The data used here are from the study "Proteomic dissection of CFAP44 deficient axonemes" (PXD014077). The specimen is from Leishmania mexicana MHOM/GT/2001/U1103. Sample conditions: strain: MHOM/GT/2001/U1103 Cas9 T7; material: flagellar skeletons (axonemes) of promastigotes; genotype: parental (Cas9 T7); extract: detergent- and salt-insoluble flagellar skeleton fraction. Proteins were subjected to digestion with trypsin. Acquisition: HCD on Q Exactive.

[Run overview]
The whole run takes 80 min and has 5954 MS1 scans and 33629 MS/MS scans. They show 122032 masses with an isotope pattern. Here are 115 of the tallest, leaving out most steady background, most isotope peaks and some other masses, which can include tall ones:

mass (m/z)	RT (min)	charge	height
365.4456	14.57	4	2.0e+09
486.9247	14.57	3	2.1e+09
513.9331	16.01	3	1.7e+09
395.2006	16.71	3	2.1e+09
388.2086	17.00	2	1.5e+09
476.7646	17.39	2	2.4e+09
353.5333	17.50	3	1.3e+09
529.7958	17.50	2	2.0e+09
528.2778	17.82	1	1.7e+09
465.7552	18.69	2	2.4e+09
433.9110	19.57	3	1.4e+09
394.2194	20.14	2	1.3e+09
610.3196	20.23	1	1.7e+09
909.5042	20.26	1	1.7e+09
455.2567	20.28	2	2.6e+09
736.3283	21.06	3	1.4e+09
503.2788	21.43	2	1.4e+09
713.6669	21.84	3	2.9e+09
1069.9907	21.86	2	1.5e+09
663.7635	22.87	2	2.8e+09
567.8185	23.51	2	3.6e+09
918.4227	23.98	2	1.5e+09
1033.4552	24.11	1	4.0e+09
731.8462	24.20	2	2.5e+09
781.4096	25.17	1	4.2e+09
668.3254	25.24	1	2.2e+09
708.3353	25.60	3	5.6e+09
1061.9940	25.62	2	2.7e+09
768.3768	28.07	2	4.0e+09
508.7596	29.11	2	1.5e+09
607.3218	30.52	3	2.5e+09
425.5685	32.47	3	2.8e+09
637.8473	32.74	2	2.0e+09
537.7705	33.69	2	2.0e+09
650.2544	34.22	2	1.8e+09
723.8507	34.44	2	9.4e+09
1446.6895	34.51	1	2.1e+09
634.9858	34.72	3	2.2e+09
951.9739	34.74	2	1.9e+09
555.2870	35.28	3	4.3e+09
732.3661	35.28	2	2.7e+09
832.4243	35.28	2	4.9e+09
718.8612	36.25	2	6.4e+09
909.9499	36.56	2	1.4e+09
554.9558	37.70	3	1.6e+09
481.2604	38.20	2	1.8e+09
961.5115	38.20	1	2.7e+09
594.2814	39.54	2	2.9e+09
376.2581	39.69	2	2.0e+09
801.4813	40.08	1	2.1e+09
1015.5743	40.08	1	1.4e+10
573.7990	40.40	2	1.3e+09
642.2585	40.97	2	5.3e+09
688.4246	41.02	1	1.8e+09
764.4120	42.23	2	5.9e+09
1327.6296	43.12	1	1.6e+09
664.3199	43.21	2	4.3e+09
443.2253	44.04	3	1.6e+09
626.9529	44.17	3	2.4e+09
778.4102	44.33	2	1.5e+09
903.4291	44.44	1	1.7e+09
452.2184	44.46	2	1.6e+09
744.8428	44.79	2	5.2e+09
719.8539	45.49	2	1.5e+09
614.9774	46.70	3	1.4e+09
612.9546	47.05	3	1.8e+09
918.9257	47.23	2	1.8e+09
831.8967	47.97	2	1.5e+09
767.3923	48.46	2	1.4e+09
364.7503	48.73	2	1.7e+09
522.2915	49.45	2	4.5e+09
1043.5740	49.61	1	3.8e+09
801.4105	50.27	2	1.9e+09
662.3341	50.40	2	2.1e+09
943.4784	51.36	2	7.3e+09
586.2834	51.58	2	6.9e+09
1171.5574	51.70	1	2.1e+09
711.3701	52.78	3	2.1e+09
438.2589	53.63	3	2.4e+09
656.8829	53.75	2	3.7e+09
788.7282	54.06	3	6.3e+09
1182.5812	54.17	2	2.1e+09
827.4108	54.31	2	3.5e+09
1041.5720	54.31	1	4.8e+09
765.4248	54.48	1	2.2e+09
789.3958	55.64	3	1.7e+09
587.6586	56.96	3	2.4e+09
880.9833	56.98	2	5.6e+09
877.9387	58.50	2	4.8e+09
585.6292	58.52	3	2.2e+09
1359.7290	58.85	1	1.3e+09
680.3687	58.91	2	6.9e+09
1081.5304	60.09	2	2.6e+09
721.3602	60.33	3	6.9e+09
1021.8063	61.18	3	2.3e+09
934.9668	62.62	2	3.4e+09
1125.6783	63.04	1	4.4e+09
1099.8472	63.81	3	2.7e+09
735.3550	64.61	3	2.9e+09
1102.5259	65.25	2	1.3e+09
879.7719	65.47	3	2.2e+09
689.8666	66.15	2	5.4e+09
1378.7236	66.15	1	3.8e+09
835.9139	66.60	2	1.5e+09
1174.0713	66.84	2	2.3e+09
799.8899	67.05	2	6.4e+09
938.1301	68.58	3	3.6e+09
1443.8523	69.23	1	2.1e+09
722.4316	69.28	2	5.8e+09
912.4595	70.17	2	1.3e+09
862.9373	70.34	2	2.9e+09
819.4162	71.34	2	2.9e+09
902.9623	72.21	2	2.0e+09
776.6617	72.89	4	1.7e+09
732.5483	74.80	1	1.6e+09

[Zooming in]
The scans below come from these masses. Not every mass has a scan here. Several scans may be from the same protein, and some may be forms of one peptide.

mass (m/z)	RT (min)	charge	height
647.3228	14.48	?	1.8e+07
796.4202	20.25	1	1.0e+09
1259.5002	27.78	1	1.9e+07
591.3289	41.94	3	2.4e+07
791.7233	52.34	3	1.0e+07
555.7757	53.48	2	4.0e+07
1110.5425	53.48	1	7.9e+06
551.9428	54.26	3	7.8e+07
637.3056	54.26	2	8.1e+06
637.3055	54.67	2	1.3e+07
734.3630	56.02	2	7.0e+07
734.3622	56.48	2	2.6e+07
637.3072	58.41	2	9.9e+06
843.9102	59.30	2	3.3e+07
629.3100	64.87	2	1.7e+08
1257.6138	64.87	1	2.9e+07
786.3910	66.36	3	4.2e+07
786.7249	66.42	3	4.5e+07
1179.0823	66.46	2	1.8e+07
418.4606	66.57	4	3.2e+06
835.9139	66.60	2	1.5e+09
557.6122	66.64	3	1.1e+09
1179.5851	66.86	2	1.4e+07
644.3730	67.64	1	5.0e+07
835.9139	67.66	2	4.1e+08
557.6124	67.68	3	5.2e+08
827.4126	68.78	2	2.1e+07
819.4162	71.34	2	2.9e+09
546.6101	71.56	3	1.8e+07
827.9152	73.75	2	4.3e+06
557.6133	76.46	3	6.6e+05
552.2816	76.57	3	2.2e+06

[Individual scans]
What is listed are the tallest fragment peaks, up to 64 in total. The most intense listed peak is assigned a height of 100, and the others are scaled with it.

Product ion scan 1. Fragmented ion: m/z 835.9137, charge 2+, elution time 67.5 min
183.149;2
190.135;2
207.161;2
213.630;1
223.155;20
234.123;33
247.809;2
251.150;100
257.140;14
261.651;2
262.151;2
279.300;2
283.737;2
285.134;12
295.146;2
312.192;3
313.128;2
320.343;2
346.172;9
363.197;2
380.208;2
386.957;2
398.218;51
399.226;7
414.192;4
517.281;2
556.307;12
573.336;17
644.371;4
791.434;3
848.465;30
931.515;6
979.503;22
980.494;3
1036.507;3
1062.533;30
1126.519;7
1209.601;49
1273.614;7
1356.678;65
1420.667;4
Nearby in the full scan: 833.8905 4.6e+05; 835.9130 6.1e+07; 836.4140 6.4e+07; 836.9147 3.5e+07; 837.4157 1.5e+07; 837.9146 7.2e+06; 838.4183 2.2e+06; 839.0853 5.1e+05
Annotated peaks: 262.151 [y2 +SR]; 363.197 [y3 +T]; 573.336 [y5 +PL]; 644.371 [y6 +A]; 791.434 [y7 +F]; 848.465 [y8 +G]; 979.503 [y9 +M]; 1126.519 [y10 +M[+15.9949]]; 1273.614 [y11 +F]; 1420.667 [y12 +F]; 251.150 [b2 +LH]; 398.218 [b3 +F]; 346.172 [y3-NH3]; 556.307 [y5-NH3]; 1062.533 [y10-CH4SO]; 1209.601 [y11-CH4SO]; 1356.678 [y12-CH4SO]; 380.208 [b3-H2O]; 223.155 [a2]; 257.140 [int(HF-CO)]; 285.134 [int(HF)]; 295.146 [int(FF)]; 312.192 [int(PLT)]; 399.226 [int(PLTS)]
Shortlist:
* LHFFM[+15.9949]MGFAPLTSR: firm
From: Tubulin beta chain (LMXM_32_0794, E9B3R4)

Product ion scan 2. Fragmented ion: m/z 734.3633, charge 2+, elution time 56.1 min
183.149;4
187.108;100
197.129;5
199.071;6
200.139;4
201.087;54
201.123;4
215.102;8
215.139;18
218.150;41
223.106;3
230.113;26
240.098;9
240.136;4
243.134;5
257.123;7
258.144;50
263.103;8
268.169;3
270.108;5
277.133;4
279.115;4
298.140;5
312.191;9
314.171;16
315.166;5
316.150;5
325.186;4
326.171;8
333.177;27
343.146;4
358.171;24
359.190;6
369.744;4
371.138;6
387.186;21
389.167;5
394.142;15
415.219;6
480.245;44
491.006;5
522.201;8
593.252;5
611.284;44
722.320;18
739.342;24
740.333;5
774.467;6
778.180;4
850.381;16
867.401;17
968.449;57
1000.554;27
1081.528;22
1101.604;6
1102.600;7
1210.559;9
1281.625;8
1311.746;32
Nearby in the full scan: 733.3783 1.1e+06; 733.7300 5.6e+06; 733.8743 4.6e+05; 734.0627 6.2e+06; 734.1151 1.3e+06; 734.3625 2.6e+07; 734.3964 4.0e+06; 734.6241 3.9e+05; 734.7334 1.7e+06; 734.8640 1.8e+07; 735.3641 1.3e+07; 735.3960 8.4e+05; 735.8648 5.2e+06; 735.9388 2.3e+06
Annotated peaks: 218.150 [y2 +AK]; 333.177 [y3 +D]; 480.245 [y4 +F]; 611.284 [y5 +M]; 739.342 [y6 +Q]; 867.401 [y7 +Q]; 968.449 [y8 +T]; 1081.528 [y9 +L]; 1281.625 [y11 +AE]; 187.108 [b2 +SV]; 258.144 [b3 +A]; 387.186 [b4 +E]; 200.139 [y2-H2O]; 201.123 [y2-NH3]; 315.166 [y3-H2O]; 316.150 [y3-NH3]; 722.320 [y6-NH3]; 850.381 [y7-NH3]; 240.136 [b3-H2O]; 359.190 [a4]; 197.129 [int(LT-H2O)]; 201.087 [int(AE)]; 215.139 [int(LT)]; 230.113 [int(TQ)]; 243.134 [int(EL)]; 257.123 [int(QQ)]; 263.103 [int(FD)]; 279.115 [int(MF)]; 314.171 [int(AEL)]; 358.171 [int(TQQ)]; 394.142 [int(MFD)]; 415.219 [int(AELT)]; 522.201 [int(QMFD)]
Shortlist:
* SVAELTQQMFDAK: firm
From: Tubulin beta chain (LMXM_32_0794, E9B3R4)

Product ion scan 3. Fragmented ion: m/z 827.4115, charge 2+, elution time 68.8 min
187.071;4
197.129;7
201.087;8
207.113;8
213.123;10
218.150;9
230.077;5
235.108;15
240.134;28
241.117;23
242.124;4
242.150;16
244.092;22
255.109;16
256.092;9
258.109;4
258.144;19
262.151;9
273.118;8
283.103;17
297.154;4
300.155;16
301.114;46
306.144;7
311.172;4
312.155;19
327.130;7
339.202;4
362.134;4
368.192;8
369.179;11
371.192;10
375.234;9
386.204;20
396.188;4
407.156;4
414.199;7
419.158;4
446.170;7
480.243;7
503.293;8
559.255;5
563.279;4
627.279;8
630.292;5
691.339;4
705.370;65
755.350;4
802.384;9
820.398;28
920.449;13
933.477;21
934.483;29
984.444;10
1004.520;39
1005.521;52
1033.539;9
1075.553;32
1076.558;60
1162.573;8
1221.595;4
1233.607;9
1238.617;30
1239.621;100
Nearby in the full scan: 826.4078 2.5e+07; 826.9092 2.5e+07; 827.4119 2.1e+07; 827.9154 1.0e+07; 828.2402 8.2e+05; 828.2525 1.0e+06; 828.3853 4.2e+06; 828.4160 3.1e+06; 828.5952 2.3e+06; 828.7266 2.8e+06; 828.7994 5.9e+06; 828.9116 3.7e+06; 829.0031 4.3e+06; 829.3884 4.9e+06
Annotated peaks: 218.150 [y2 +AK]; 480.243 [y4 +FD]; 627.279 [y5 +M[+15.9949]]; 984.444 [y8 +TQQ]; 258.144 [b3 +GLS]; 563.279 [y5-CH4SO]; 691.339 [y6-CH4SO]; 920.449 [y8-CH4SO]; 1162.573 [y10-CH4SO]; 1233.607 [y11-CH4SO]; 240.134 [b3-H2O]; 339.202 [b4-H2O]
Shortlist:
* GLSVAELTQQM[+15.9949]FDAK: good
From: Tubulin beta chain (LMXM_32_0794, E9B3R4)

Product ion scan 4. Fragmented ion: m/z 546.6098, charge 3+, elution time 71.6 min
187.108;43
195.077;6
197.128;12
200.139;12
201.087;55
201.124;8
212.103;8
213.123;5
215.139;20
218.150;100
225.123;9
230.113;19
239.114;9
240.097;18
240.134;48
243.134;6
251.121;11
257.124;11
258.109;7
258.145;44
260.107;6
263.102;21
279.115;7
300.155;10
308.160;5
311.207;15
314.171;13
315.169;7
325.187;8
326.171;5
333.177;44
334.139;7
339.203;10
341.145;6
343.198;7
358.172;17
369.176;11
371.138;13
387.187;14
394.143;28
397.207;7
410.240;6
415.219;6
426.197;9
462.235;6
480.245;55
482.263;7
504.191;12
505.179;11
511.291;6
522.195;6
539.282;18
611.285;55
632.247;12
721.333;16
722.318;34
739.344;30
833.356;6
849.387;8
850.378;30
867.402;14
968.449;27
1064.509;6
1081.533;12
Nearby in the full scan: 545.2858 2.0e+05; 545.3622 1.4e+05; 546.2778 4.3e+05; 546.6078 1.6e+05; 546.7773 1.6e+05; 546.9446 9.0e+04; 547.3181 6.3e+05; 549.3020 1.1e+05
Against scan 3, this peptide measures about 16.00 Da lighter. Shared peaks include that scan's b3, y2 and y4. Moved by the same mass: scan 3's y5 to 611.285, y8 to 968.449.
Annotated peaks: 218.150 [y2 +AK]; 333.177 [y3 +D]; 480.245 [y4 +F]; 611.285 [y5 +M]; 739.344 [y6 +Q]; 867.402 [y7 +Q]; 968.449 [y8 +T]; 1081.533 [y9 +L]; 258.145 [b3 +GLS]; 200.139 [y2-H2O]; 201.124 [y2-NH3]; 315.169 [y3-H2O]; 462.235 [y4-H2O]; 721.333 [y6-H2O]; 722.318 [y6-NH3]; 849.387 [y7-H2O]; 850.378 [y7-NH3]; 1064.509 [y9-NH3]; 240.134 [b3-H2O]; 339.203 [b4-H2O]; 410.240 [b5-H2O]; 539.282 [b6-H2O]; 187.108 [int(SV)]; 197.128 [int(LT-H2O)]; 201.087 [int(AE)]; 212.103 [int(TQ-H2O)]; 215.139 [int(LT)]; 225.123 [int(EL-H2O)]; 230.113 [int(TQ)]; 243.134 [int(EL)]; 251.121 [int(MF-CO)]; 257.124 [int(QQ)]; 260.107 [int(QM)]; 263.102 [int(FD)]; 279.115 [int(MF)]; 300.155 [int(VAE)]; 314.171 [int(AEL)]; 325.187 [int(LTQ-H2O)]; 334.139 [int(FDA)]; 343.198 [int(LTQ)]; 358.172 [int(TQQ)]; 387.187 [int(SVAE)]; 394.143 [int(MFD)]; 415.219 [int(AELT)]
Shortlist:
* GLSVAELTQQMFDAK: firm
From: Tubulin beta chain (LMXM_32_0794, E9B3R4)

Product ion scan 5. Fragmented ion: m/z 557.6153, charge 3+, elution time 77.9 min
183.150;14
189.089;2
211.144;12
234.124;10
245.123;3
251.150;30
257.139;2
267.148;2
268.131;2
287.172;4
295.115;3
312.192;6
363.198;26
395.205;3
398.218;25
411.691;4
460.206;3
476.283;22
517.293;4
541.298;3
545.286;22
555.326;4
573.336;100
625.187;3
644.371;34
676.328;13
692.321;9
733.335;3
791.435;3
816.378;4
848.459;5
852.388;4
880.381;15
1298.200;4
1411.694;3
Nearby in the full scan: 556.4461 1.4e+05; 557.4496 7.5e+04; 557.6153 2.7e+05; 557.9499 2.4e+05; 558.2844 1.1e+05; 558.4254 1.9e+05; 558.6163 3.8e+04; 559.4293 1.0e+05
Same neutral mass as scan 1, at another charge, but 10 min later. Shared peaks include scan 1's b2, b3, y3, y5, y6, y7 and y8.
Annotated peaks: 363.198 [y3 +TSR]; 476.283 [y4 +L]; 573.336 [y5 +P]; 287.172 [y5^2]; 644.371 [y6 +A]; 791.435 [y7 +F]; 848.459 [y8 +G]; 251.150 [b2 +LH]; 398.218 [b3 +F]; 545.286 [b4 +F]; 692.321 [b5 +M[+15.9949]]; 880.381 [b7 +MG]; 245.123 [y2-NH3]; 555.326 [y5-H2O]; 517.293 [a4]; 852.388 [a7]; 183.150 [int(PL-CO)]; 211.144 [int(PL)]; 312.192 [int(PLT)]
Shortlist:
* LHFFM[+15.9949]MGFAPLTSR: fair
* LHFFMM[+15.9949]GFAPLTSR: speculative
The doubt is over which residue is modified.
From: Tubulin beta chain (LMXM_32_0794, E9B3R4)

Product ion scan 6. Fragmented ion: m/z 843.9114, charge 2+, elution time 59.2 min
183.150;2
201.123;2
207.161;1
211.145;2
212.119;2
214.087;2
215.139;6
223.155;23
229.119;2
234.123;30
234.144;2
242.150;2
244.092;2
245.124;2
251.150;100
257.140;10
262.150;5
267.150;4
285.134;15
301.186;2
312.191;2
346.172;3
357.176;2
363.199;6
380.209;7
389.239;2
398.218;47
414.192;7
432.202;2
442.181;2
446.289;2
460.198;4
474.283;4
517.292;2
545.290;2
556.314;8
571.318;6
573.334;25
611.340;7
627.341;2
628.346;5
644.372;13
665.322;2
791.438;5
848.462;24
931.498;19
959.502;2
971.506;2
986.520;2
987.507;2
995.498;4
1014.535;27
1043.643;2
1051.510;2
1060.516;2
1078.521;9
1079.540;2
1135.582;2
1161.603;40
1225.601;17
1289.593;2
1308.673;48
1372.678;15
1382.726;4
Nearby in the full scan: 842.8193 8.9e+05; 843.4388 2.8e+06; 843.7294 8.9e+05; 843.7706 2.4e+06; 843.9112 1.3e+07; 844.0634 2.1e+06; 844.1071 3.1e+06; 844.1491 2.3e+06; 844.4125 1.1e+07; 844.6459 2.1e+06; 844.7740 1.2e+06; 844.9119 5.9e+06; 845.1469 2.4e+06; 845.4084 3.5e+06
Compared with scan 1, this peptide measures about 16.00 Da heavier. Recurring here: scan 1's b2, b3, y2, y3, y5, y6, y7 and y8. Moved by the same mass: that scan's y9 to 995.498, y11 to 1289.593.
Annotated peaks: 262.150 [y2 +SR]; 363.199 [y3 +T]; 573.334 [y5 +PL]; 644.372 [y6 +A]; 791.438 [y7 +F]; 848.462 [y8 +G]; 995.498 [y9 +M[+15.9949]]; 1289.593 [y11 +FM[+15.9949]]; 251.150 [b2 +LH]; 398.218 [b3 +F]; 545.290 [b4 +F]; 245.124 [y2-NH3]; 346.172 [y3-NH3]; 556.314 [y5-NH3]; 627.341 [y6-NH3]; 931.498 [y9-CH4SO]; 1225.601 [y11-CH4SO]; 1372.678 [y12-CH4SO]; 380.209 [b3-H2O]; 223.155 [a2]; 517.292 [a4]; 183.150 [int(PL-CO)]; 211.145 [int(PL)]; 215.139 [int(LT)]; 257.140 [int(HF-CO)]; 285.134 [int(HF)]; 312.191 [int(PLT)]; 432.202 [int(HFF)]; 442.181 [int(FFM[+15.9949])]
Shortlist:
* LHFFM[+15.9949]M[+15.9949]GFAPLTSR: firm
From: Tubulin beta chain (LMXM_32_0794, E9B3R4)

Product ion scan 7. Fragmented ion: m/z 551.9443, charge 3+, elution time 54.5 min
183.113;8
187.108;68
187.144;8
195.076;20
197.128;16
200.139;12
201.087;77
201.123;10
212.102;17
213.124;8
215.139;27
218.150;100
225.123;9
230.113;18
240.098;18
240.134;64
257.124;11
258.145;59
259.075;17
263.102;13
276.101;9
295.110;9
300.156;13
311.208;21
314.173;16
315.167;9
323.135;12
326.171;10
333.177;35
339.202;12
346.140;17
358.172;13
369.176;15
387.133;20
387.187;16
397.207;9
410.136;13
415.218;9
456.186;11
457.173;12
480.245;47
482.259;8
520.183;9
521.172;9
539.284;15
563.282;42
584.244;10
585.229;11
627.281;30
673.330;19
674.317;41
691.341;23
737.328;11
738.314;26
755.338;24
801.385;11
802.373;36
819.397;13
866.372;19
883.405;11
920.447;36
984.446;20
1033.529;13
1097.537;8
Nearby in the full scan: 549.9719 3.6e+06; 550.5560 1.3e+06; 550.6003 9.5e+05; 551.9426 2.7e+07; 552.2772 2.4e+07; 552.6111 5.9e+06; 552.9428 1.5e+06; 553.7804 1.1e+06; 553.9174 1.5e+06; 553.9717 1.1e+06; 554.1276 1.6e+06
Same neutral mass as scan 3, in a different charge state, but 14 min earlier. The peaks in common include that scan's b3, y2, y4, y5 and y8.
Annotated peaks: 218.150 [y2 +AK]; 333.177 [y3 +D]; 480.245 [y4 +F]; 627.281 [y5 +M[+15.9949]]; 755.338 [y6 +Q]; 883.405 [y7 +Q]; 984.446 [y8 +T]; 1097.537 [y9 +L]; 258.145 [b3 +GLS]; 200.139 [y2-H2O]; 201.123 [y2-NH3]; 315.167 [y3-H2O]; 563.282 [y5-CH4SO]; 691.341 [y6-CH4SO]; 737.328 [y6-H2O]; 738.314 [y6-NH3]; 819.397 [y7-CH4SO]; 866.372 [y7-NH3]; 920.447 [y8-CH4SO]; 1033.529 [y9-CH4SO]; 240.134 [b3-H2O]; 339.202 [b4-H2O]; 539.284 [b6-H2O]; 300.156 [int(VAE)]; 314.173 [int(AEL)]; 358.172 [int(TQQ)]; 387.187 [int(SVAE)]; 410.136 [int(M[+15.9949]FD)]; 415.218 [int(AELT)]
Shortlist:
* GLSVAELTQQM[+15.9949]FDAK: firm
From: Tubulin beta chain (LMXM_32_0794, E9B3R4)

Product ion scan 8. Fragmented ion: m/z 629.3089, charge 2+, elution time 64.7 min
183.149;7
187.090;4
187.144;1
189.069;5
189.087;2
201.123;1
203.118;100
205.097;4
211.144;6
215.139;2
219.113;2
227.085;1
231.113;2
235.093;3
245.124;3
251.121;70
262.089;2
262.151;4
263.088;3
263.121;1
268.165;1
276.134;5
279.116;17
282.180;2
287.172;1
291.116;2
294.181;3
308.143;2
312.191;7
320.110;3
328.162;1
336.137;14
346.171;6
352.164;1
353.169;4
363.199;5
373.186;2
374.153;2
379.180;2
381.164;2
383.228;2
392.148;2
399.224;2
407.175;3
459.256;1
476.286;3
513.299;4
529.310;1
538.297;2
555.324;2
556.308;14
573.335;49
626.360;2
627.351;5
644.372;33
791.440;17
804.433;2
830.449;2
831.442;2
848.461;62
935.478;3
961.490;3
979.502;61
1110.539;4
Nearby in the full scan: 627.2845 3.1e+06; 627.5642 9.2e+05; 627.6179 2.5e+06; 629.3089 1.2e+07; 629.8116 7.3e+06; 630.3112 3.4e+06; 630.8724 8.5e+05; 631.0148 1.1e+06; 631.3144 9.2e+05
Compared with scan 1, the neutral mass is about 413.21 Da lighter. Shared peaks include that scan's y2, y3, y5, y6, y7, y8 and y9.
Annotated peaks: 262.151 [y2 +SR]; 363.199 [y3 +T]; 476.286 [y4 +L]; 573.335 [y5 +P]; 287.172 [y5^2]; 644.372 [y6 +A]; 791.440 [y7 +F]; 848.461 [y8 +G]; 979.502 [y9 +M]; 1110.539 [y10 +M]; 279.116 [b2 +FM]; 245.124 [y2-NH3]; 346.171 [y3-NH3]; 459.256 [y4-NH3]; 555.324 [y5-H2O]; 556.308 [y5-NH3]; 626.360 [y6-H2O]; 627.351 [y6-NH3]; 830.449 [y8-H2O]; 831.442 [y8-NH3]; 961.490 [y9-H2O]; 392.148 [b3-H2O]; 251.121 [a2]; 183.149 [int(PL-CO)]; 187.144 [int(LT-CO)]; 189.069 [int(MG)]; 189.087 [int(TS)]; 205.097 [int(GF)]; 211.144 [int(PL)]; 215.139 [int(LT)]; 219.113 [int(FA)]; 235.093 [int(MM-CO)]; 263.088 [int(MM)]; 276.134 [int(GFA)]; 282.180 [int(APL)]; 294.181 [int(PLT-H2O)]; 312.191 [int(PLT)]; 320.110 [int(MMG)]; 336.137 [int(MGF)]; 373.186 [int(GFAP)]; 383.228 [int(APLT)]; 399.224 [int(PLTS)]; 407.175 [int(MGFA)]
Shortlist:
* FMMGFAPLTSR: firm
From: Tubulin beta chain (LMXM_32_0794, E9B3R4)

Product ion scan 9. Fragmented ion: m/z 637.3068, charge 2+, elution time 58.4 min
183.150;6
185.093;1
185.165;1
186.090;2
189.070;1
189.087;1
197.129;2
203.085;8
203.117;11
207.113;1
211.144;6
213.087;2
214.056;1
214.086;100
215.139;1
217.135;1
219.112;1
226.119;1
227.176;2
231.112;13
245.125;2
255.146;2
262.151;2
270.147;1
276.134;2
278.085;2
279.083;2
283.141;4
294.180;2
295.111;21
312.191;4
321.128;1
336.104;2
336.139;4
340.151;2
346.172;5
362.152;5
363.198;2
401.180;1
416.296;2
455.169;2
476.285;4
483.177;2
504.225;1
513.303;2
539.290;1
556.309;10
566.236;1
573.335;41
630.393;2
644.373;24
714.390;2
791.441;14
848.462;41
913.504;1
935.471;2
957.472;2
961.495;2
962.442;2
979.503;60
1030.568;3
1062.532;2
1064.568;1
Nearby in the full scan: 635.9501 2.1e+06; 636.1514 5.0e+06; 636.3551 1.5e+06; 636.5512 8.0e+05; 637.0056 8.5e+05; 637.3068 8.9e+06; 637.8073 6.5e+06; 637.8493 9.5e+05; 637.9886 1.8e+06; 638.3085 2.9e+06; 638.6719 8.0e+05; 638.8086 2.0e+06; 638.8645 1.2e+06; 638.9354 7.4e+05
Compared with scan 8, this peptide measures about 16.00 Da heavier. Recurring here: that scan's y2, y3, y4, y5, y6, y7, y8 and y9. Moved by the same mass: scan 8's b2 to 295.111.
Annotated peaks: 262.151 [y2 +SR]; 363.198 [y3 +T]; 476.285 [y4 +L]; 573.335 [y5 +P]; 644.373 [y6 +A]; 791.441 [y7 +F]; 848.462 [y8 +G]; 979.503 [y9 +M]; 295.111 [b2 +FM[+15.9949]]; 483.177 [b4 +MG]; 245.125 [y2-NH3]; 346.172 [y3-NH3]; 556.309 [y5-NH3]; 961.495 [y9-H2O]; 231.112 [b2-CH4SO]; 362.152 [b3-CH4SO]; 183.150 [int(PL-CO)]; 189.070 [int(MG)]; 189.087 [int(TS)]; 197.129 [int(LT-H2O)]; 211.144 [int(PL)]; 215.139 [int(LT)]; 219.112 [int(FA)]; 276.134 [int(GFA)]; 279.083 [int(M[+15.9949]M)]; 294.180 [int(PLT-H2O)]; 312.191 [int(PLT)]; 336.104 [int(M[+15.9949]MG)]; 336.139 [int(MGF)]
Shortlist:
* FM[+15.9949]MGFAPLTSR: firm
From: Tubulin beta chain (LMXM_32_0794, E9B3R4)

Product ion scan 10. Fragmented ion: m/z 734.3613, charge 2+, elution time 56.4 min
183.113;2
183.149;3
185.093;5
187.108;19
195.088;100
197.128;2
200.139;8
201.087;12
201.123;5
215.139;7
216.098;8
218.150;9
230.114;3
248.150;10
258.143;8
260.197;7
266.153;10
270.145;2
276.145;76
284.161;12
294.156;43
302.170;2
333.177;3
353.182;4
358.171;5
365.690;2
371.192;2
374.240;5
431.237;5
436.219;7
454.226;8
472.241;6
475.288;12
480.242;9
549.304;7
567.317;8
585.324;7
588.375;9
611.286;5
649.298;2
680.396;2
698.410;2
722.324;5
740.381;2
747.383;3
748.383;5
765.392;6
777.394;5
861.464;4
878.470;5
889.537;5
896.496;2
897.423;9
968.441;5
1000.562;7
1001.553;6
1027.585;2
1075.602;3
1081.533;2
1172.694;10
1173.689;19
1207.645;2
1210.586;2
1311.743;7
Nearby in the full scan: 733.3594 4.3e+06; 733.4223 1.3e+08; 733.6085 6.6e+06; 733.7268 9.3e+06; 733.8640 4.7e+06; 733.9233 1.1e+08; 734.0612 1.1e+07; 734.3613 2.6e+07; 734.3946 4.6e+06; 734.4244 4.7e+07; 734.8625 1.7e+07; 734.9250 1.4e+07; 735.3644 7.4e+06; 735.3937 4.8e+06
The same precursor as scan 2 and at about the same time. Shared peaks include scan 2's b2, b3, y2, y3, y4, y5, y8 and y9.
Annotated peaks: 218.150 [y2 +AK]; 333.177 [y3 +D]; 480.242 [y4 +F]; 611.286 [y5 +M]; 968.441 [y8 +TQQ]; 1081.533 [y9 +L]; 1210.586 [y10 +E]; 187.108 [b2 +SV]; 258.143 [b3 +A]; 200.139 [y2-H2O]; 201.123 [y2-NH3]; 722.324 [y6-NH3]
Shortlist:
* SVAELTQQMFDAK: good
From: Tubulin beta chain (LMXM_32_0794, E9B3R4)

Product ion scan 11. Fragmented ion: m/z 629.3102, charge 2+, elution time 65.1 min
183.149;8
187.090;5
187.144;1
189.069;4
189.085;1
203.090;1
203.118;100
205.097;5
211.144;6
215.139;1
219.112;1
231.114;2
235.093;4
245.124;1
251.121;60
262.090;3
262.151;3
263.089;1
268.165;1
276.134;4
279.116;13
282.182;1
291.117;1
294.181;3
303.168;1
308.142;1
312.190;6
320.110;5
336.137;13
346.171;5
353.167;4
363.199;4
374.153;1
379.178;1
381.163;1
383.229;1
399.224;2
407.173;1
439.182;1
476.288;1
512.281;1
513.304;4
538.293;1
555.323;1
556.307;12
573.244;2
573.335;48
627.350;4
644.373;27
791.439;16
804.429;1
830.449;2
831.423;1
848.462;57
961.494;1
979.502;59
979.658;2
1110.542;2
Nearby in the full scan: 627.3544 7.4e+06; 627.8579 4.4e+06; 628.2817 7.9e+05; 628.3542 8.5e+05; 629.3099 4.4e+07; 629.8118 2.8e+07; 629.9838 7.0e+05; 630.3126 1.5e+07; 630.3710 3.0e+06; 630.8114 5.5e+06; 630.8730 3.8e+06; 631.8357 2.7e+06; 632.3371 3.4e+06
Same precursor as scan 8 and at about the same time. Recurring here: scan 8's y2, y3, y5, y6, y7, y8, y9 and y10.
Annotated peaks: 262.151 [y2 +SR]; 363.199 [y3 +T]; 573.335 [y5 +PL]; 644.373 [y6 +A]; 791.439 [y7 +F]; 848.462 [y8 +G]; 979.502 [y9 +M]; 1110.542 [y10 +M]; 279.116 [b2 +FM]; 245.124 [y2-NH3]; 346.171 [y3-NH3]; 555.323 [y5-H2O]; 556.307 [y5-NH3]; 627.350 [y6-NH3]; 830.449 [y8-H2O]; 961.494 [y9-H2O]; 251.121 [a2]; 183.149 [int(PL-CO)]; 187.144 [int(LT-CO)]; 189.069 [int(MG)]; 189.085 [int(TS)]; 205.097 [int(GF)]; 211.144 [int(PL)]; 215.139 [int(LT)]; 219.112 [int(FA)]; 235.093 [int(MM-CO)]; 263.089 [int(MM)]; 276.134 [int(GFA)]; 282.182 [int(APL)]; 294.181 [int(PLT-H2O)]; 312.190 [int(PLT)]; 320.110 [int(MMG)]; 336.137 [int(MGF)]; 383.229 [int(APLT)]; 399.224 [int(PLTS)]; 407.173 [int(MGFA)]
Shortlist:
* FMMGFAPLTSR: firm
From: Tubulin beta chain (LMXM_32_0794, E9B3R4)

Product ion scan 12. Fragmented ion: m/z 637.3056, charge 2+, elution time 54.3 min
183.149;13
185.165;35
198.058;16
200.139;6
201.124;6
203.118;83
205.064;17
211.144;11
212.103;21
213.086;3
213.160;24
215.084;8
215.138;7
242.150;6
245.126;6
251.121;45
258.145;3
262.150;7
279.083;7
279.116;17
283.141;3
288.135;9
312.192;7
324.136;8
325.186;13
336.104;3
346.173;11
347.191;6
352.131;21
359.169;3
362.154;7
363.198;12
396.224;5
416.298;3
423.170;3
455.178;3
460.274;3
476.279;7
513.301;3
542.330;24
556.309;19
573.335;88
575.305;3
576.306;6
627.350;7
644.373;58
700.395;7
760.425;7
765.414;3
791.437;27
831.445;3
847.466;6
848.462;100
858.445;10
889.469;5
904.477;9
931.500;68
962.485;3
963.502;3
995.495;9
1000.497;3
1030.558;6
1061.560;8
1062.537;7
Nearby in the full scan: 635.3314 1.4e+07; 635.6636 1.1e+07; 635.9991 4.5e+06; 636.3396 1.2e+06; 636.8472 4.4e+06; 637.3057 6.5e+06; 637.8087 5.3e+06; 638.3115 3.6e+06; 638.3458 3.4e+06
The same precursor as scan 9, but 4 min earlier. A modification may sit on another residue here, which would move the fragments between the two sites. Shared peaks include scan 9's y2, y3, y4, y5, y6, y7 and y8.
Annotated peaks: 262.150 [y2 +SR]; 363.198 [y3 +T]; 476.279 [y4 +L]; 573.335 [y5 +P]; 644.373 [y6 +A]; 791.437 [y7 +F]; 396.224 [y7^2]; 848.462 [y8 +G]; 995.495 [y9 +M[+15.9949]]; 279.116 [b2 +FM]; 245.126 [y2-NH3]; 346.173 [y3-NH3]; 556.309 [y5-NH3]; 627.350 [y6-NH3]; 931.500 [y9-CH4SO]; 1062.537 [y10-CH4SO]; 362.154 [b3-CH4SO]; 251.121 [a2]; 183.149 [int(PL-CO)]; 205.064 [int(M[+15.9949]G)]; 211.144 [int(PL)]; 215.138 [int(LT)]; 279.083 [int(MM[+15.9949])]; 312.192 [int(PLT)]; 336.104 [int(MM[+15.9949]G)]; 352.131 [int(M[+15.9949]GF)]; 423.170 [int(M[+15.9949]GFA)]
Shortlist:
* FMM[+15.9949]GFAPLTSR: firm
From: Tubulin beta chain (LMXM_32_0794, E9B3R4)

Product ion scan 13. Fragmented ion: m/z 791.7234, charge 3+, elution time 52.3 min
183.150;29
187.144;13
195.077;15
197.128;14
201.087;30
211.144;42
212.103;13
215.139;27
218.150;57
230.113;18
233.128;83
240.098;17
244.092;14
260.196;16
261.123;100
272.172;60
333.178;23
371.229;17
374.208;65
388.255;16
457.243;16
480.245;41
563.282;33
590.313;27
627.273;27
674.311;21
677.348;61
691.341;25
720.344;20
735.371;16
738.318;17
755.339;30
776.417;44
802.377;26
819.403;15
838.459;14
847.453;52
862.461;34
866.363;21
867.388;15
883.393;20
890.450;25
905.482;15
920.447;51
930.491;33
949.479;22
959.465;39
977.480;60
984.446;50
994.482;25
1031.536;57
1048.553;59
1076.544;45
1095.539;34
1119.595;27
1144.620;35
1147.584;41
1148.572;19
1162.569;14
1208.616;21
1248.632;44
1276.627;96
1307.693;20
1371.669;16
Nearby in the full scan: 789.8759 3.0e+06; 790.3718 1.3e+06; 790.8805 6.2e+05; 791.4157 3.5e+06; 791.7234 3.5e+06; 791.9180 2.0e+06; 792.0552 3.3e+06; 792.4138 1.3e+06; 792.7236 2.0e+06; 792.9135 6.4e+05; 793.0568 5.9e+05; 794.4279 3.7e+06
Against scan 7, this peptide measures about 719.34 Da heavier. The peaks in common include scan 7's y2, y3, y4, y6, y7 and y8. Moved by the same mass: scan 7's b3 to 977.480 (b9 here).
Annotated peaks: 218.150 [y2 +AK]; 333.178 [y3 +D]; 480.245 [y4 +F]; 755.339 [y6 +QM[+15.9949]]; 883.393 [y7 +Q]; 984.446 [y8 +T]; 720.344 [b6]; 890.450 [b8 +GL]; 977.480 [b9 +S]; 1076.544 [b10 +V]; 1147.584 [b11 +A]; 1276.627 [b12 +E]; 563.282 [y5-CH4SO]; 691.341 [y6-CH4SO]; 738.318 [y6-NH3]; 819.403 [y7-CH4SO]; 866.363 [y7-NH3]; 920.447 [y8-CH4SO]; 1162.569 [y10-CH4SO]; 959.465 [b9-H2O]; 949.479 [a9]; 1048.553 [a10]; 1119.595 [a11]; 1248.632 [a12]; 371.229 [int(LSVA)]
Shortlist:
* GSQQYRGLSVAELTQQM[+15.9949]FDAK: firm
From: Tubulin beta chain (LMXM_32_0794, E9B3R4)
Apparently also in the isolation window: IPYLTM[+15.9949]AVSSDQLK/2 at m/z 791.42, with 211.144 [b2]; 260.196 [y2]; 374.208 [b3]; 388.255 [y3]; 590.313 [y5]; 677.348 [y6]; 735.371 [b6]; 776.417 [y7]; 847.453 [y8]; 905.482 [b8]; 994.482 [y9]; 1095.539 [y10]; 1208.616 [y11]

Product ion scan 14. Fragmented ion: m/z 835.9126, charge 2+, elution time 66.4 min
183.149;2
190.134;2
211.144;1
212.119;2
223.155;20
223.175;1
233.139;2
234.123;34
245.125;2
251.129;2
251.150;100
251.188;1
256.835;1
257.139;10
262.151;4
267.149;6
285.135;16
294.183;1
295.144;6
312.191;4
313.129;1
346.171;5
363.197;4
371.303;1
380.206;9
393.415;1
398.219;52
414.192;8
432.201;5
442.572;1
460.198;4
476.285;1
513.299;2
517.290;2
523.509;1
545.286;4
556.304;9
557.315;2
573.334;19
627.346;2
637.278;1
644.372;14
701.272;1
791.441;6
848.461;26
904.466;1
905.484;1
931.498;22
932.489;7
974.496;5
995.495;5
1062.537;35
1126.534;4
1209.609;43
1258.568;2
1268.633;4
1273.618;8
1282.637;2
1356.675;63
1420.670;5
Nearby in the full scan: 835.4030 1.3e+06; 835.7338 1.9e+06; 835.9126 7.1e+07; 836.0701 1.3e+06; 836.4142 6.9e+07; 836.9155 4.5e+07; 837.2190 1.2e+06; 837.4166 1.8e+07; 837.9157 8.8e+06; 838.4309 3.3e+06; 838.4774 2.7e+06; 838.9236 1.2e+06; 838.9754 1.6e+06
Same precursor as scan 1. A modification may sit on another residue here, which would move the fragments between the two sites. The peaks in common include that scan's y2, y3, y5, y6, y7, y8, y10 and y12.
Annotated peaks: 262.151 [y2 +SR]; 363.197 [y3 +T]; 476.285 [y4 +L]; 573.334 [y5 +P]; 644.372 [y6 +A]; 791.441 [y7 +F]; 848.461 [y8 +G]; 995.495 [y9 +M[+15.9949]]; 1126.534 [y10 +M]; 1420.670 [y12 +FF]; 251.150 [b2 +LH]; 398.219 [b3 +F]; 545.286 [b4 +F]; 245.125 [y2-NH3]; 346.171 [y3-NH3]; 556.304 [y5-NH3]; 627.346 [y6-NH3]; 931.498 [y9-CH4SO]; 1062.537 [y10-CH4SO]; 1209.609 [y11-CH4SO]; 1356.675 [y12-CH4SO]; 233.139 [b2-H2O]; 380.206 [b3-H2O]; 223.155 [a2]; 517.290 [a4]; 183.149 [int(PL-CO)]; 211.144 [int(PL)]; 257.139 [int(HF-CO)]; 267.149 [int(FF-CO)]; 285.135 [int(HF)]; 294.183 [int(PLT-H2O)]; 295.144 [int(FF)]; 312.191 [int(PLT)]; 432.201 [int(HFF)]
Shortlist:
* LHFFMM[+15.9949]GFAPLTSR: firm
From: Tubulin beta chain (LMXM_32_0794, E9B3R4)

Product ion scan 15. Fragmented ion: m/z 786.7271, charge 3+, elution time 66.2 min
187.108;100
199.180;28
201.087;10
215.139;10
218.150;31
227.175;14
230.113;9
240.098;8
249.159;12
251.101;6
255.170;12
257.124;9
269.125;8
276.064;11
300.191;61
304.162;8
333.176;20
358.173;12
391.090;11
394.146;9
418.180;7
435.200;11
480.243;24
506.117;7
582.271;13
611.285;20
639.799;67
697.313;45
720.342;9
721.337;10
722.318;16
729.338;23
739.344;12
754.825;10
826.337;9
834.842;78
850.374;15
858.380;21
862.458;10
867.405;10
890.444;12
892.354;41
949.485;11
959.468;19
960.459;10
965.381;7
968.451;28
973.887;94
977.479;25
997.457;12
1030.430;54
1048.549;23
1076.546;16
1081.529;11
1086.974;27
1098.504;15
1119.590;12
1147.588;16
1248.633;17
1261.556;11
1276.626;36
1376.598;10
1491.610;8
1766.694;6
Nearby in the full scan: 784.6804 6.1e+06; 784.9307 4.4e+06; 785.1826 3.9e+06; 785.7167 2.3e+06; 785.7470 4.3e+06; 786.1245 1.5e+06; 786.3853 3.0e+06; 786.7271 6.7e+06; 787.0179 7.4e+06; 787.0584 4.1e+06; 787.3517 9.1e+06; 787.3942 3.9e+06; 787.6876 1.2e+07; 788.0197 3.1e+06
Annotated peaks: 218.150 [y2 +AK]; 333.176 [y3 +D]; 480.243 [y4 +F]; 611.285 [y5 +M]; 739.344 [y6 +Q]; 867.405 [y7 +Q]; 968.451 [y8 +T]; 1081.529 [y9 +L]; 720.342 [b6]; 890.444 [b8 +GL]; 977.479 [b9 +S]; 1076.546 [b10 +V]; 1147.588 [b11 +A]; 1276.626 [b12 +E]; 721.337 [y6-H2O]; 722.318 [y6-NH3]; 850.374 [y7-NH3]; 959.468 [b9-H2O]; 960.459 [b9-NH3]; 862.458 [a8]; 949.485 [a9]; 1048.549 [a10]; 1119.590 [a11]; 1248.633 [a12]; 300.191 [int(LSV)]; 358.173 [int(TQQ)]; 394.146 [int(MFD)]
Shortlist:
* GSQQYRGLSVAELTQQMFDAK selected as M+1: firm
From: Tubulin beta chain (LMXM_32_0794, E9B3R4)

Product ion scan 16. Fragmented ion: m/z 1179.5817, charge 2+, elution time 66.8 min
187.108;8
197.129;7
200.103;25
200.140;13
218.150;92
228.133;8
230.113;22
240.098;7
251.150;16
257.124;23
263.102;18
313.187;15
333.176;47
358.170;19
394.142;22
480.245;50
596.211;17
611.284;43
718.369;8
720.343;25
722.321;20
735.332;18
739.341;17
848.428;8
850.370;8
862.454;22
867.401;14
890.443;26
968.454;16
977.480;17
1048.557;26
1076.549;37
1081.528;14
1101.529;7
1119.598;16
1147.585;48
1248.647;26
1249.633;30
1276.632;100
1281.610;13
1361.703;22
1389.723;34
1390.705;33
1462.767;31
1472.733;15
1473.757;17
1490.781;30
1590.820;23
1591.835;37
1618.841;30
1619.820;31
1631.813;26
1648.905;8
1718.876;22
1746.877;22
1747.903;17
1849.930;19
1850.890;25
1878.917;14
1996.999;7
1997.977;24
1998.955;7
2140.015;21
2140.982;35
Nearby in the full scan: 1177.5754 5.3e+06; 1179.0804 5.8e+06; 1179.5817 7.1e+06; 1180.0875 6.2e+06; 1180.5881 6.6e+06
Annotated peaks: 218.150 [y2 +AK]; 333.176 [y3 +D]; 480.245 [y4 +F]; 611.284 [y5 +M]; 739.341 [y6 +Q]; 867.401 [y7 +Q]; 968.454 [y8 +T]; 1081.528 [y9 +L]; 1281.610 [y11 +AE]; 720.343 [b6]; 890.443 [b8 +GL]; 977.480 [b9 +S]; 1076.549 [b10 +V]; 1147.585 [b11 +A]; 1276.632 [b12 +E]; 1389.723 [b13 +L]; 1746.877 [b16 +TQQ]; 2140.015 [b19 +MFD]; 200.140 [y2-H2O]; 722.321 [y6-NH3]; 850.370 [y7-NH3]; 1619.820 [y15-H2O]; 1472.733 [b14-H2O]; 862.454 [a8]; 1048.557 [a10]; 1119.598 [a11]; 1718.876 [a16]; 187.108 [int(SV)]; 230.113 [int(TQ)]; 257.124 [int(QQ)]; 263.102 [int(FD)]; 358.170 [int(TQQ)]; 394.142 [int(MFD)]
Shortlist:
* GSQQYRGLSVAELTQQMFDAK selected as M+1: firm
From: Tubulin beta chain (LMXM_32_0794, E9B3R4)

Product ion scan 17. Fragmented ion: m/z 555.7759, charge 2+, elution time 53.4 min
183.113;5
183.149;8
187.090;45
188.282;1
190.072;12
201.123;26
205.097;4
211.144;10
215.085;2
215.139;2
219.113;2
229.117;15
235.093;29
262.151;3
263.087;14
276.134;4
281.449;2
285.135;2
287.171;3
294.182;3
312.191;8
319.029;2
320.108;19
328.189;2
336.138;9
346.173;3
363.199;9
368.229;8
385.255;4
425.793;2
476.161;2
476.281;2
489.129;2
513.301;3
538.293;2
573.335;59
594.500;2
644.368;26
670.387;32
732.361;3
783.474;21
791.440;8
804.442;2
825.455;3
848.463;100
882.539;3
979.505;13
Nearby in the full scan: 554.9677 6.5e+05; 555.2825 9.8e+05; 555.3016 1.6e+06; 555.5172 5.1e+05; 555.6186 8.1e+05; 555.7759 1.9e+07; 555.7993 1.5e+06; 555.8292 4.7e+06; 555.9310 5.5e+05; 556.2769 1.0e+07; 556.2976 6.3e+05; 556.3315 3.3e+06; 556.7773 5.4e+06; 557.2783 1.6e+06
Compared with scan 8, this peptide measures about 147.07 Da lighter. Shared peaks include scan 8's y3, y4, y5, y5^2, y6, y7, y8 and y9.
Annotated peaks: 262.151 [y2 +SR]; 363.199 [y3 +T]; 476.281 [y4 +L]; 573.335 [y5 +P]; 287.171 [y5^2]; 644.368 [y6 +A]; 791.440 [y7 +F]; 848.463 [y8 +G]; 979.505 [y9 +M]; 263.087 [b2 +MM]; 320.108 [b3 +G]; 346.173 [y3-NH3]; 235.093 [a2]; 183.149 [int(PL-CO)]; 205.097 [int(GF)]; 211.144 [int(PL)]; 215.139 [int(LT)]; 219.113 [int(FA)]; 276.134 [int(GFA)]; 294.182 [int(PLT-H2O)]; 312.191 [int(PLT)]; 336.138 [int(MGF)]
Shortlist:
* MMGFAPLTSR: firm
From: Tubulin beta chain (LMXM_32_0794, E9B3R4)

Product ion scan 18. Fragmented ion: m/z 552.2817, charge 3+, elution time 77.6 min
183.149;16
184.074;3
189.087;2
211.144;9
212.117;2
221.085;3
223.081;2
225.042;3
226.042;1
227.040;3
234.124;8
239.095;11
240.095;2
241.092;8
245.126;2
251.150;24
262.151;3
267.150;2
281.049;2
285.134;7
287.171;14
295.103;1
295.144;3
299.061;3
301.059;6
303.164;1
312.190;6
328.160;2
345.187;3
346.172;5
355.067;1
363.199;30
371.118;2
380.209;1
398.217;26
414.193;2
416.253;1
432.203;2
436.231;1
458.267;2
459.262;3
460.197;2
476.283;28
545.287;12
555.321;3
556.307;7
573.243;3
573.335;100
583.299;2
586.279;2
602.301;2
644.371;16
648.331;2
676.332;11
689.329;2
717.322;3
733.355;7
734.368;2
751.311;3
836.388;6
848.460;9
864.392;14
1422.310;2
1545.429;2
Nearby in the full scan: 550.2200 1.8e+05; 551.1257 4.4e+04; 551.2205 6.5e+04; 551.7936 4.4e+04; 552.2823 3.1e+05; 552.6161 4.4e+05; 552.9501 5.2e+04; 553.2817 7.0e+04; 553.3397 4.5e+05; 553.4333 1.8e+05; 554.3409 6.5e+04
Against scan 14, the neutral mass is about 15.99 Da lighter. Shared peaks include that scan's b3, b4, y2, y3, y4, y5, y6 and y8.
Annotated peaks: 262.151 [y2 +SR]; 363.199 [y3 +T]; 476.283 [y4 +L]; 573.335 [y5 +P]; 287.171 [y5^2]; 644.371 [y6 +A]; 848.460 [y8 +GF]; 251.150 [b2 +LH]; 398.217 [b3 +F]; 545.287 [b4 +F]; 676.332 [b5 +M]; 864.392 [b7 +MG]; 245.126 [y2-NH3]; 345.187 [y3-H2O]; 346.172 [y3-NH3]; 458.267 [y4-H2O]; 555.321 [y5-H2O]; 556.307 [y5-NH3]; 380.209 [b3-H2O]; 648.331 [a5]; 183.149 [int(PL-CO)]; 189.087 [int(TS)]; 211.144 [int(PL)]; 267.150 [int(FF-CO)]; 285.134 [int(HF)]; 295.144 [int(FF)]; 312.190 [int(PLT)]; 432.203 [int(HFF)]
Shortlist:
* LHFFMMGFAPLTSR: firm
From: Tubulin beta chain (LMXM_32_0794, E9B3R4)

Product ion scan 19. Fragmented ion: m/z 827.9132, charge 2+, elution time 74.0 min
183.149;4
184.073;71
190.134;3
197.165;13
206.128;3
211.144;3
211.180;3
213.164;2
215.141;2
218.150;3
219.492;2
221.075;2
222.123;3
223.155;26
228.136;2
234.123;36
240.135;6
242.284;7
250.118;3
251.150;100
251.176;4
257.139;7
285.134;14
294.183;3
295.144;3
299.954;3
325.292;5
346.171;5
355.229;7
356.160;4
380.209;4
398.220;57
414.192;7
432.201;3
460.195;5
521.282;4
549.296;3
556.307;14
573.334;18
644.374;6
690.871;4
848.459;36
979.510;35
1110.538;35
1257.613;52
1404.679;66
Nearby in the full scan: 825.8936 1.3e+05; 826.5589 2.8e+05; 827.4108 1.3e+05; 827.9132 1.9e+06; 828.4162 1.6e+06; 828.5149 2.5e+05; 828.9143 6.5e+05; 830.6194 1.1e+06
The same neutral mass as scan 18, in a different charge state, but 4 min earlier. The peaks in common include scan 18's b2, b3, y5, y6 and y8.
Annotated peaks: 573.334 [y5]; 644.374 [y6 +A]; 848.459 [y8 +GF]; 979.510 [y9 +M]; 1110.538 [y10 +M]; 1257.613 [y11 +F]; 1404.679 [y12 +F]; 251.150 [b2 +LH]; 398.220 [b3 +F]; 346.171 [y3-NH3]; 556.307 [y5-NH3]; 380.209 [b3-H2O]; 223.155 [a2]; 183.149 [int(PL-CO)]; 211.144 [int(PL)]; 215.141 [int(LT)]; 257.139 [int(HF-CO)]; 285.134 [int(HF)]; 295.144 [int(FF)]; 432.201 [int(HFF)]
Shortlist:
* LHFFMMGFAPLTSR: firm
From: Tubulin beta chain (LMXM_32_0794, E9B3R4)

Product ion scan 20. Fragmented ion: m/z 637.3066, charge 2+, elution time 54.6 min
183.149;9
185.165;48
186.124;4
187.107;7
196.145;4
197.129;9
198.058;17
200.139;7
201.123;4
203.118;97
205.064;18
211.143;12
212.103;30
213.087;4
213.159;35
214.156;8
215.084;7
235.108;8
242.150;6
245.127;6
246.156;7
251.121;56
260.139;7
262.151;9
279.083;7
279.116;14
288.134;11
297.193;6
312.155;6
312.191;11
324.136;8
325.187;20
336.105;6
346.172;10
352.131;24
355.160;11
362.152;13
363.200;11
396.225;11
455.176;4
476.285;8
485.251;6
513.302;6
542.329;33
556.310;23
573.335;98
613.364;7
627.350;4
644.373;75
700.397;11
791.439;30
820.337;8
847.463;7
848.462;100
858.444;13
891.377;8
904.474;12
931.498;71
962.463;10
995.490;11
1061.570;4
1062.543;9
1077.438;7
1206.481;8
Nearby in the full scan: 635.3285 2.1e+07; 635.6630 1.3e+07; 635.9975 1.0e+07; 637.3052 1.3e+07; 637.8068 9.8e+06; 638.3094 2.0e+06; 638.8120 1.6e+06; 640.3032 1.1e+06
Same precursor as scan 9, but 4 min earlier. A modification may sit on another residue here, which would move the fragments between the two sites. Shared peaks include that scan's y2, y3, y4, y5, y6, y7 and y8.
Annotated peaks: 262.151 [y2 +SR]; 363.200 [y3 +T]; 476.285 [y4 +L]; 573.335 [y5 +P]; 644.373 [y6 +A]; 791.439 [y7 +F]; 396.225 [y7^2]; 848.462 [y8 +G]; 995.490 [y9 +M[+15.9949]]; 279.116 [b2 +FM]; 245.127 [y2-NH3]; 346.172 [y3-NH3]; 556.310 [y5-NH3]; 627.350 [y6-NH3]; 931.498 [y9-CH4SO]; 1062.543 [y10-CH4SO]; 362.152 [b3-CH4SO]; 251.121 [a2]; 183.149 [int(PL-CO)]; 205.064 [int(M[+15.9949]G)]; 211.143 [int(PL)]; 279.083 [int(MM[+15.9949])]; 312.191 [int(PLT)]; 336.105 [int(MM[+15.9949]G)]; 352.131 [int(M[+15.9949]GF)]
Shortlist:
* FMM[+15.9949]GFAPLTSR: firm
From: Tubulin beta chain (LMXM_32_0794, E9B3R4)

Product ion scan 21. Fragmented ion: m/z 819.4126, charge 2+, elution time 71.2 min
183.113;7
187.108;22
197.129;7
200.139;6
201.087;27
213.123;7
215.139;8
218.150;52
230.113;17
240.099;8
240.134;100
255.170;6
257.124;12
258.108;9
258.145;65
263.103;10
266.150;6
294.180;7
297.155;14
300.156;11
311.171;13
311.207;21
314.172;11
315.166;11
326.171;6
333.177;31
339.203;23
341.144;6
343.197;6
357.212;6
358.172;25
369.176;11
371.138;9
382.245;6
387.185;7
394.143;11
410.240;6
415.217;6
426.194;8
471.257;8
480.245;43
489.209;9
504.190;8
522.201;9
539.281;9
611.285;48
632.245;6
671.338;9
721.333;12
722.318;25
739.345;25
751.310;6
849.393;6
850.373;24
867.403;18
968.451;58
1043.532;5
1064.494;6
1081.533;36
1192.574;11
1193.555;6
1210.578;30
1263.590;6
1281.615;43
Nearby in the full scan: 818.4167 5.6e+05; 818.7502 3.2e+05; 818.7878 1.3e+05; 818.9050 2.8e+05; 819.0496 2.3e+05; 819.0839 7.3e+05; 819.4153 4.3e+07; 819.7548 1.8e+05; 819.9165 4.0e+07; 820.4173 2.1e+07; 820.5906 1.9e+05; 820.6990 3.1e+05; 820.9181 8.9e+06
Same neutral mass as scan 4, in a different charge state and at about the same time. Shared peaks include that scan's y2, y3, y4, y5, y6, y7, y8 and y9.
Annotated peaks: 218.150 [y2 +AK]; 333.177 [y3 +D]; 480.245 [y4 +F]; 611.285 [y5 +M]; 739.345 [y6 +Q]; 867.403 [y7 +Q]; 968.451 [y8 +T]; 1081.533 [y9 +L]; 1210.578 [y10 +E]; 1281.615 [y11 +A]; 258.145 [b3 +GLS]; 357.212 [b4 +V]; 200.139 [y2-H2O]; 315.166 [y3-H2O]; 721.333 [y6-H2O]; 722.318 [y6-NH3]; 849.393 [y7-H2O]; 850.373 [y7-NH3]; 1192.574 [y10-H2O]; 1193.555 [y10-NH3]; 240.134 [b3-H2O]; 339.203 [b4-H2O]; 410.240 [b5-H2O]; 539.281 [b6-H2O]; 187.108 [int(SV)]; 197.129 [int(LT-H2O)]; 201.087 [int(AE)]; 215.139 [int(LT)]; 230.113 [int(TQ)]; 257.124 [int(QQ)]; 263.103 [int(FD)]; 300.156 [int(VAE)]; 314.172 [int(AEL)]; 343.197 [int(LTQ)]; 358.172 [int(TQQ)]; 387.185 [int(SVAE)]; 394.143 [int(MFD)]; 415.217 [int(AELT)]; 471.257 [int(LTQQ)]; 489.209 [int(TQQM)]; 522.201 [int(QMFD)]
Shortlist:
* GLSVAELTQQMFDAK: firm
From: Tubulin beta chain (LMXM_32_0794, E9B3R4)

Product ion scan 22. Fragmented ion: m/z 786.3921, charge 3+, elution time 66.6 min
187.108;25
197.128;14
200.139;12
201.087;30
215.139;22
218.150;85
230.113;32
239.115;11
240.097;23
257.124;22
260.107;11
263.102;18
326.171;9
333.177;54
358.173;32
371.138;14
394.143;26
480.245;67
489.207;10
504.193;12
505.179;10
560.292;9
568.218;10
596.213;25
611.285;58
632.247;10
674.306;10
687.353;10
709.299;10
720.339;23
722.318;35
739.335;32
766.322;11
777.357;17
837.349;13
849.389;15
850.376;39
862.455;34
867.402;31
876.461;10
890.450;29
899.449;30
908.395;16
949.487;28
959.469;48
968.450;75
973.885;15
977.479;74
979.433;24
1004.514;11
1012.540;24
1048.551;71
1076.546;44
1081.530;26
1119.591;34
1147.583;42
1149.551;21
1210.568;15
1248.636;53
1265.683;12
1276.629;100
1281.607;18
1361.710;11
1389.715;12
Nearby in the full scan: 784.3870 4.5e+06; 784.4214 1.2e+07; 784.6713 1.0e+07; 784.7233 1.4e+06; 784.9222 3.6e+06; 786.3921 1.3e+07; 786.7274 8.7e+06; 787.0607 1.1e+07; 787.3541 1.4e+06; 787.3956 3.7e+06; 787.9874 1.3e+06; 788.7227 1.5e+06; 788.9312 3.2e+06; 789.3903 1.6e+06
Against scan 13, this peptide measures about 15.99 Da lighter. Shared peaks include scan 13's b8, b9, b10, b11, b12, y2, y3 and y4. Shifted by that mass: scan 13's y6 to 739.335, y7 to 867.402, y8 to 968.450.
Annotated peaks: 218.150 [y2 +AK]; 333.177 [y3 +D]; 480.245 [y4 +F]; 611.285 [y5 +M]; 739.335 [y6 +Q]; 867.402 [y7 +Q]; 968.450 [y8 +T]; 1081.530 [y9 +L]; 1210.568 [y10 +E]; 1281.607 [y11 +A]; 720.339 [b6]; 777.357 [b7 +G]; 890.450 [b8 +L]; 977.479 [b9 +S]; 1076.546 [b10 +V]; 1147.583 [b11 +A]; 1276.629 [b12 +E]; 1389.715 [b13 +L]; 200.139 [y2-H2O]; 722.318 [y6-NH3]; 849.389 [y7-H2O]; 850.376 [y7-NH3]; 959.469 [b9-H2O]; 862.455 [a8]; 949.487 [a9]; 1048.551 [a10]; 1119.591 [a11]; 1248.636 [a12]; 1361.710 [a13]; 187.108 [int(SV)]; 197.128 [int(LT-H2O)]; 201.087 [int(AE)]; 215.139 [int(LT)]; 230.113 [int(TQ)]; 257.124 [int(QQ)]; 260.107 [int(QM)]; 263.102 [int(FD)]; 358.173 [int(TQQ)]; 394.143 [int(MFD)]
Shortlist:
* GSQQYRGLSVAELTQQMFDAK: firm
From: Tubulin beta chain (LMXM_32_0794, E9B3R4)

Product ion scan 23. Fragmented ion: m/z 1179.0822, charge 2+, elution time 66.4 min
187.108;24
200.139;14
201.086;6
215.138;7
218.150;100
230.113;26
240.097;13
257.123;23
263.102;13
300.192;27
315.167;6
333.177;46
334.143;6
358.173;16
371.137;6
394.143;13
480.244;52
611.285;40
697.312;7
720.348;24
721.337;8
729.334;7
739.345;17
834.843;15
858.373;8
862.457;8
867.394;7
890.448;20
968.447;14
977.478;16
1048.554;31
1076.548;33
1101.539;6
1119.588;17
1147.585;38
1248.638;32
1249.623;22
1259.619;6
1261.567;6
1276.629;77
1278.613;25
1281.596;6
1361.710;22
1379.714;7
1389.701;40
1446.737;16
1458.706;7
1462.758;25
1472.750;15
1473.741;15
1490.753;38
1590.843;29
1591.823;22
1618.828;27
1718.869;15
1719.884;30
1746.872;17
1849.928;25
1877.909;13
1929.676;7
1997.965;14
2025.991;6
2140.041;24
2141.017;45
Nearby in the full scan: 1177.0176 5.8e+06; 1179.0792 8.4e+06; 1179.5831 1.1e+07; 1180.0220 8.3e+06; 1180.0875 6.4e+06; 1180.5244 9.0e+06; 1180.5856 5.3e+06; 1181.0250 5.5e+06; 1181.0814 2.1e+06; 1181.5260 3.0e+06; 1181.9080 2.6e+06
The same neutral mass as scan 22, at another charge and at about the same time. The peaks in common include scan 22's b13, y2, y3, y4, y5, y6, y7 and y8.
Annotated peaks: 218.150 [y2 +AK]; 333.177 [y3 +D]; 480.244 [y4 +F]; 611.285 [y5 +M]; 739.345 [y6 +Q]; 867.394 [y7 +Q]; 968.447 [y8 +T]; 720.348 [b6]; 890.448 [b8 +GL]; 977.478 [b9 +S]; 1076.548 [b10 +V]; 1147.585 [b11 +A]; 1276.629 [b12 +E]; 1389.701 [b13 +L]; 1490.753 [b14 +T]; 1618.828 [b15 +Q]; 1746.872 [b16 +Q]; 1877.909 [b17 +M]; 200.139 [y2-H2O]; 315.167 [y3-H2O]; 721.337 [y6-H2O]; 1472.750 [b14-H2O]; 1473.741 [b14-NH3]; 862.457 [a8]; 1048.554 [a10]; 1119.588 [a11]; 1248.638 [a12]; 1361.710 [a13]; 1462.758 [a14]; 1718.869 [a16]; 1849.928 [a17]; 187.108 [int(SV)]; 201.086 [int(AE)]; 215.138 [int(LT)]; 230.113 [int(TQ)]; 257.123 [int(QQ)]; 263.102 [int(FD)]; 300.192 [int(LSV)]; 358.173 [int(TQQ)]; 394.143 [int(MFD)]
Shortlist:
* GSQQYRGLSVAELTQQMFDAK: firm
From: Tubulin beta chain (LMXM_32_0794, E9B3R4)

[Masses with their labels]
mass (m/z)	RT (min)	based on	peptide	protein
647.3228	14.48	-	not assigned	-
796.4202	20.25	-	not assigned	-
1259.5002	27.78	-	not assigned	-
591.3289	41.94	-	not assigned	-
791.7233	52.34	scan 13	GSQQYRGLSVAELTQQM[+15.9949]FDAK	Tubulin beta chain (E9B3R4)
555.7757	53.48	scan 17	MMGFAPLTSR	Tubulin beta chain (E9B3R4)
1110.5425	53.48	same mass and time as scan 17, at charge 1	MMGFAPLTSR	Tubulin beta chain (E9B3R4)
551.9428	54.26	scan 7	GLSVAELTQQM[+15.9949]FDAK	Tubulin beta chain (E9B3R4)
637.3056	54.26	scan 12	FMM[+15.9949]GFAPLTSR	Tubulin beta chain (E9B3R4)
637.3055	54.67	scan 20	FMM[+15.9949]GFAPLTSR	Tubulin beta chain (E9B3R4)
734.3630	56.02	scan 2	SVAELTQQMFDAK	Tubulin beta chain (E9B3R4)
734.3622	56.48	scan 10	SVAELTQQMFDAK	Tubulin beta chain (E9B3R4)
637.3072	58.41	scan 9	FM[+15.9949]MGFAPLTSR	Tubulin beta chain (E9B3R4)
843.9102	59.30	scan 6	LHFFM[+15.9949]M[+15.9949]GFAPLTSR	Tubulin beta chain (E9B3R4)
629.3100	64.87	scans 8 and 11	FMMGFAPLTSR	Tubulin beta chain (E9B3R4)
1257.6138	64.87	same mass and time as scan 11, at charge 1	FMMGFAPLTSR	Tubulin beta chain (E9B3R4)
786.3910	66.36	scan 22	GSQQYRGLSVAELTQQMFDAK	Tubulin beta chain (E9B3R4)
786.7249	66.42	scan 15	GSQQYRGLSVAELTQQMFDAK selected as M+1	Tubulin beta chain (E9B3R4)
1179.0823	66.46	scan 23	GSQQYRGLSVAELTQQMFDAK	Tubulin beta chain (E9B3R4)
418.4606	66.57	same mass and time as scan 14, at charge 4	LHFFMM[+15.9949]GFAPLTSR	Tubulin beta chain (E9B3R4)
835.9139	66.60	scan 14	LHFFMM[+15.9949]GFAPLTSR	Tubulin beta chain (E9B3R4)
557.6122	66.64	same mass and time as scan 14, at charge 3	LHFFMM[+15.9949]GFAPLTSR	Tubulin beta chain (E9B3R4)
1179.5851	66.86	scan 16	GSQQYRGLSVAELTQQMFDAK selected as M+1	Tubulin beta chain (E9B3R4)
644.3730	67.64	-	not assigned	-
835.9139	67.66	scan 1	LHFFM[+15.9949]MGFAPLTSR	Tubulin beta chain (E9B3R4)
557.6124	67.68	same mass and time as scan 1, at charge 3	LHFFM[+15.9949]MGFAPLTSR	Tubulin beta chain (E9B3R4)
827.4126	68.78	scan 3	GLSVAELTQQM[+15.9949]FDAK	Tubulin beta chain (E9B3R4)
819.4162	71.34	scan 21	GLSVAELTQQMFDAK	Tubulin beta chain (E9B3R4)
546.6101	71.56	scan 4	GLSVAELTQQMFDAK	Tubulin beta chain (E9B3R4)
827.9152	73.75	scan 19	LHFFMMGFAPLTSR	Tubulin beta chain (E9B3R4)
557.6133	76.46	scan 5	LHFFM[+15.9949]MGFAPLTSR (site uncertain)	Tubulin beta chain (E9B3R4)
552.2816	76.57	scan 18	LHFFMMGFAPLTSR	Tubulin beta chain (E9B3R4)

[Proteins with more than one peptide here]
- Scans 1, 2, 3, 4, 5, 6, 7, 8, 9, 10, 11, 12, 13, 14, 15, 16, 17, 18, 19, 20, 21, 22 and 23: 6 peptides of Tubulin beta chain (LMXM_32_0794, E9B3R4). These scans cover residues 313-347 of its 493 residues.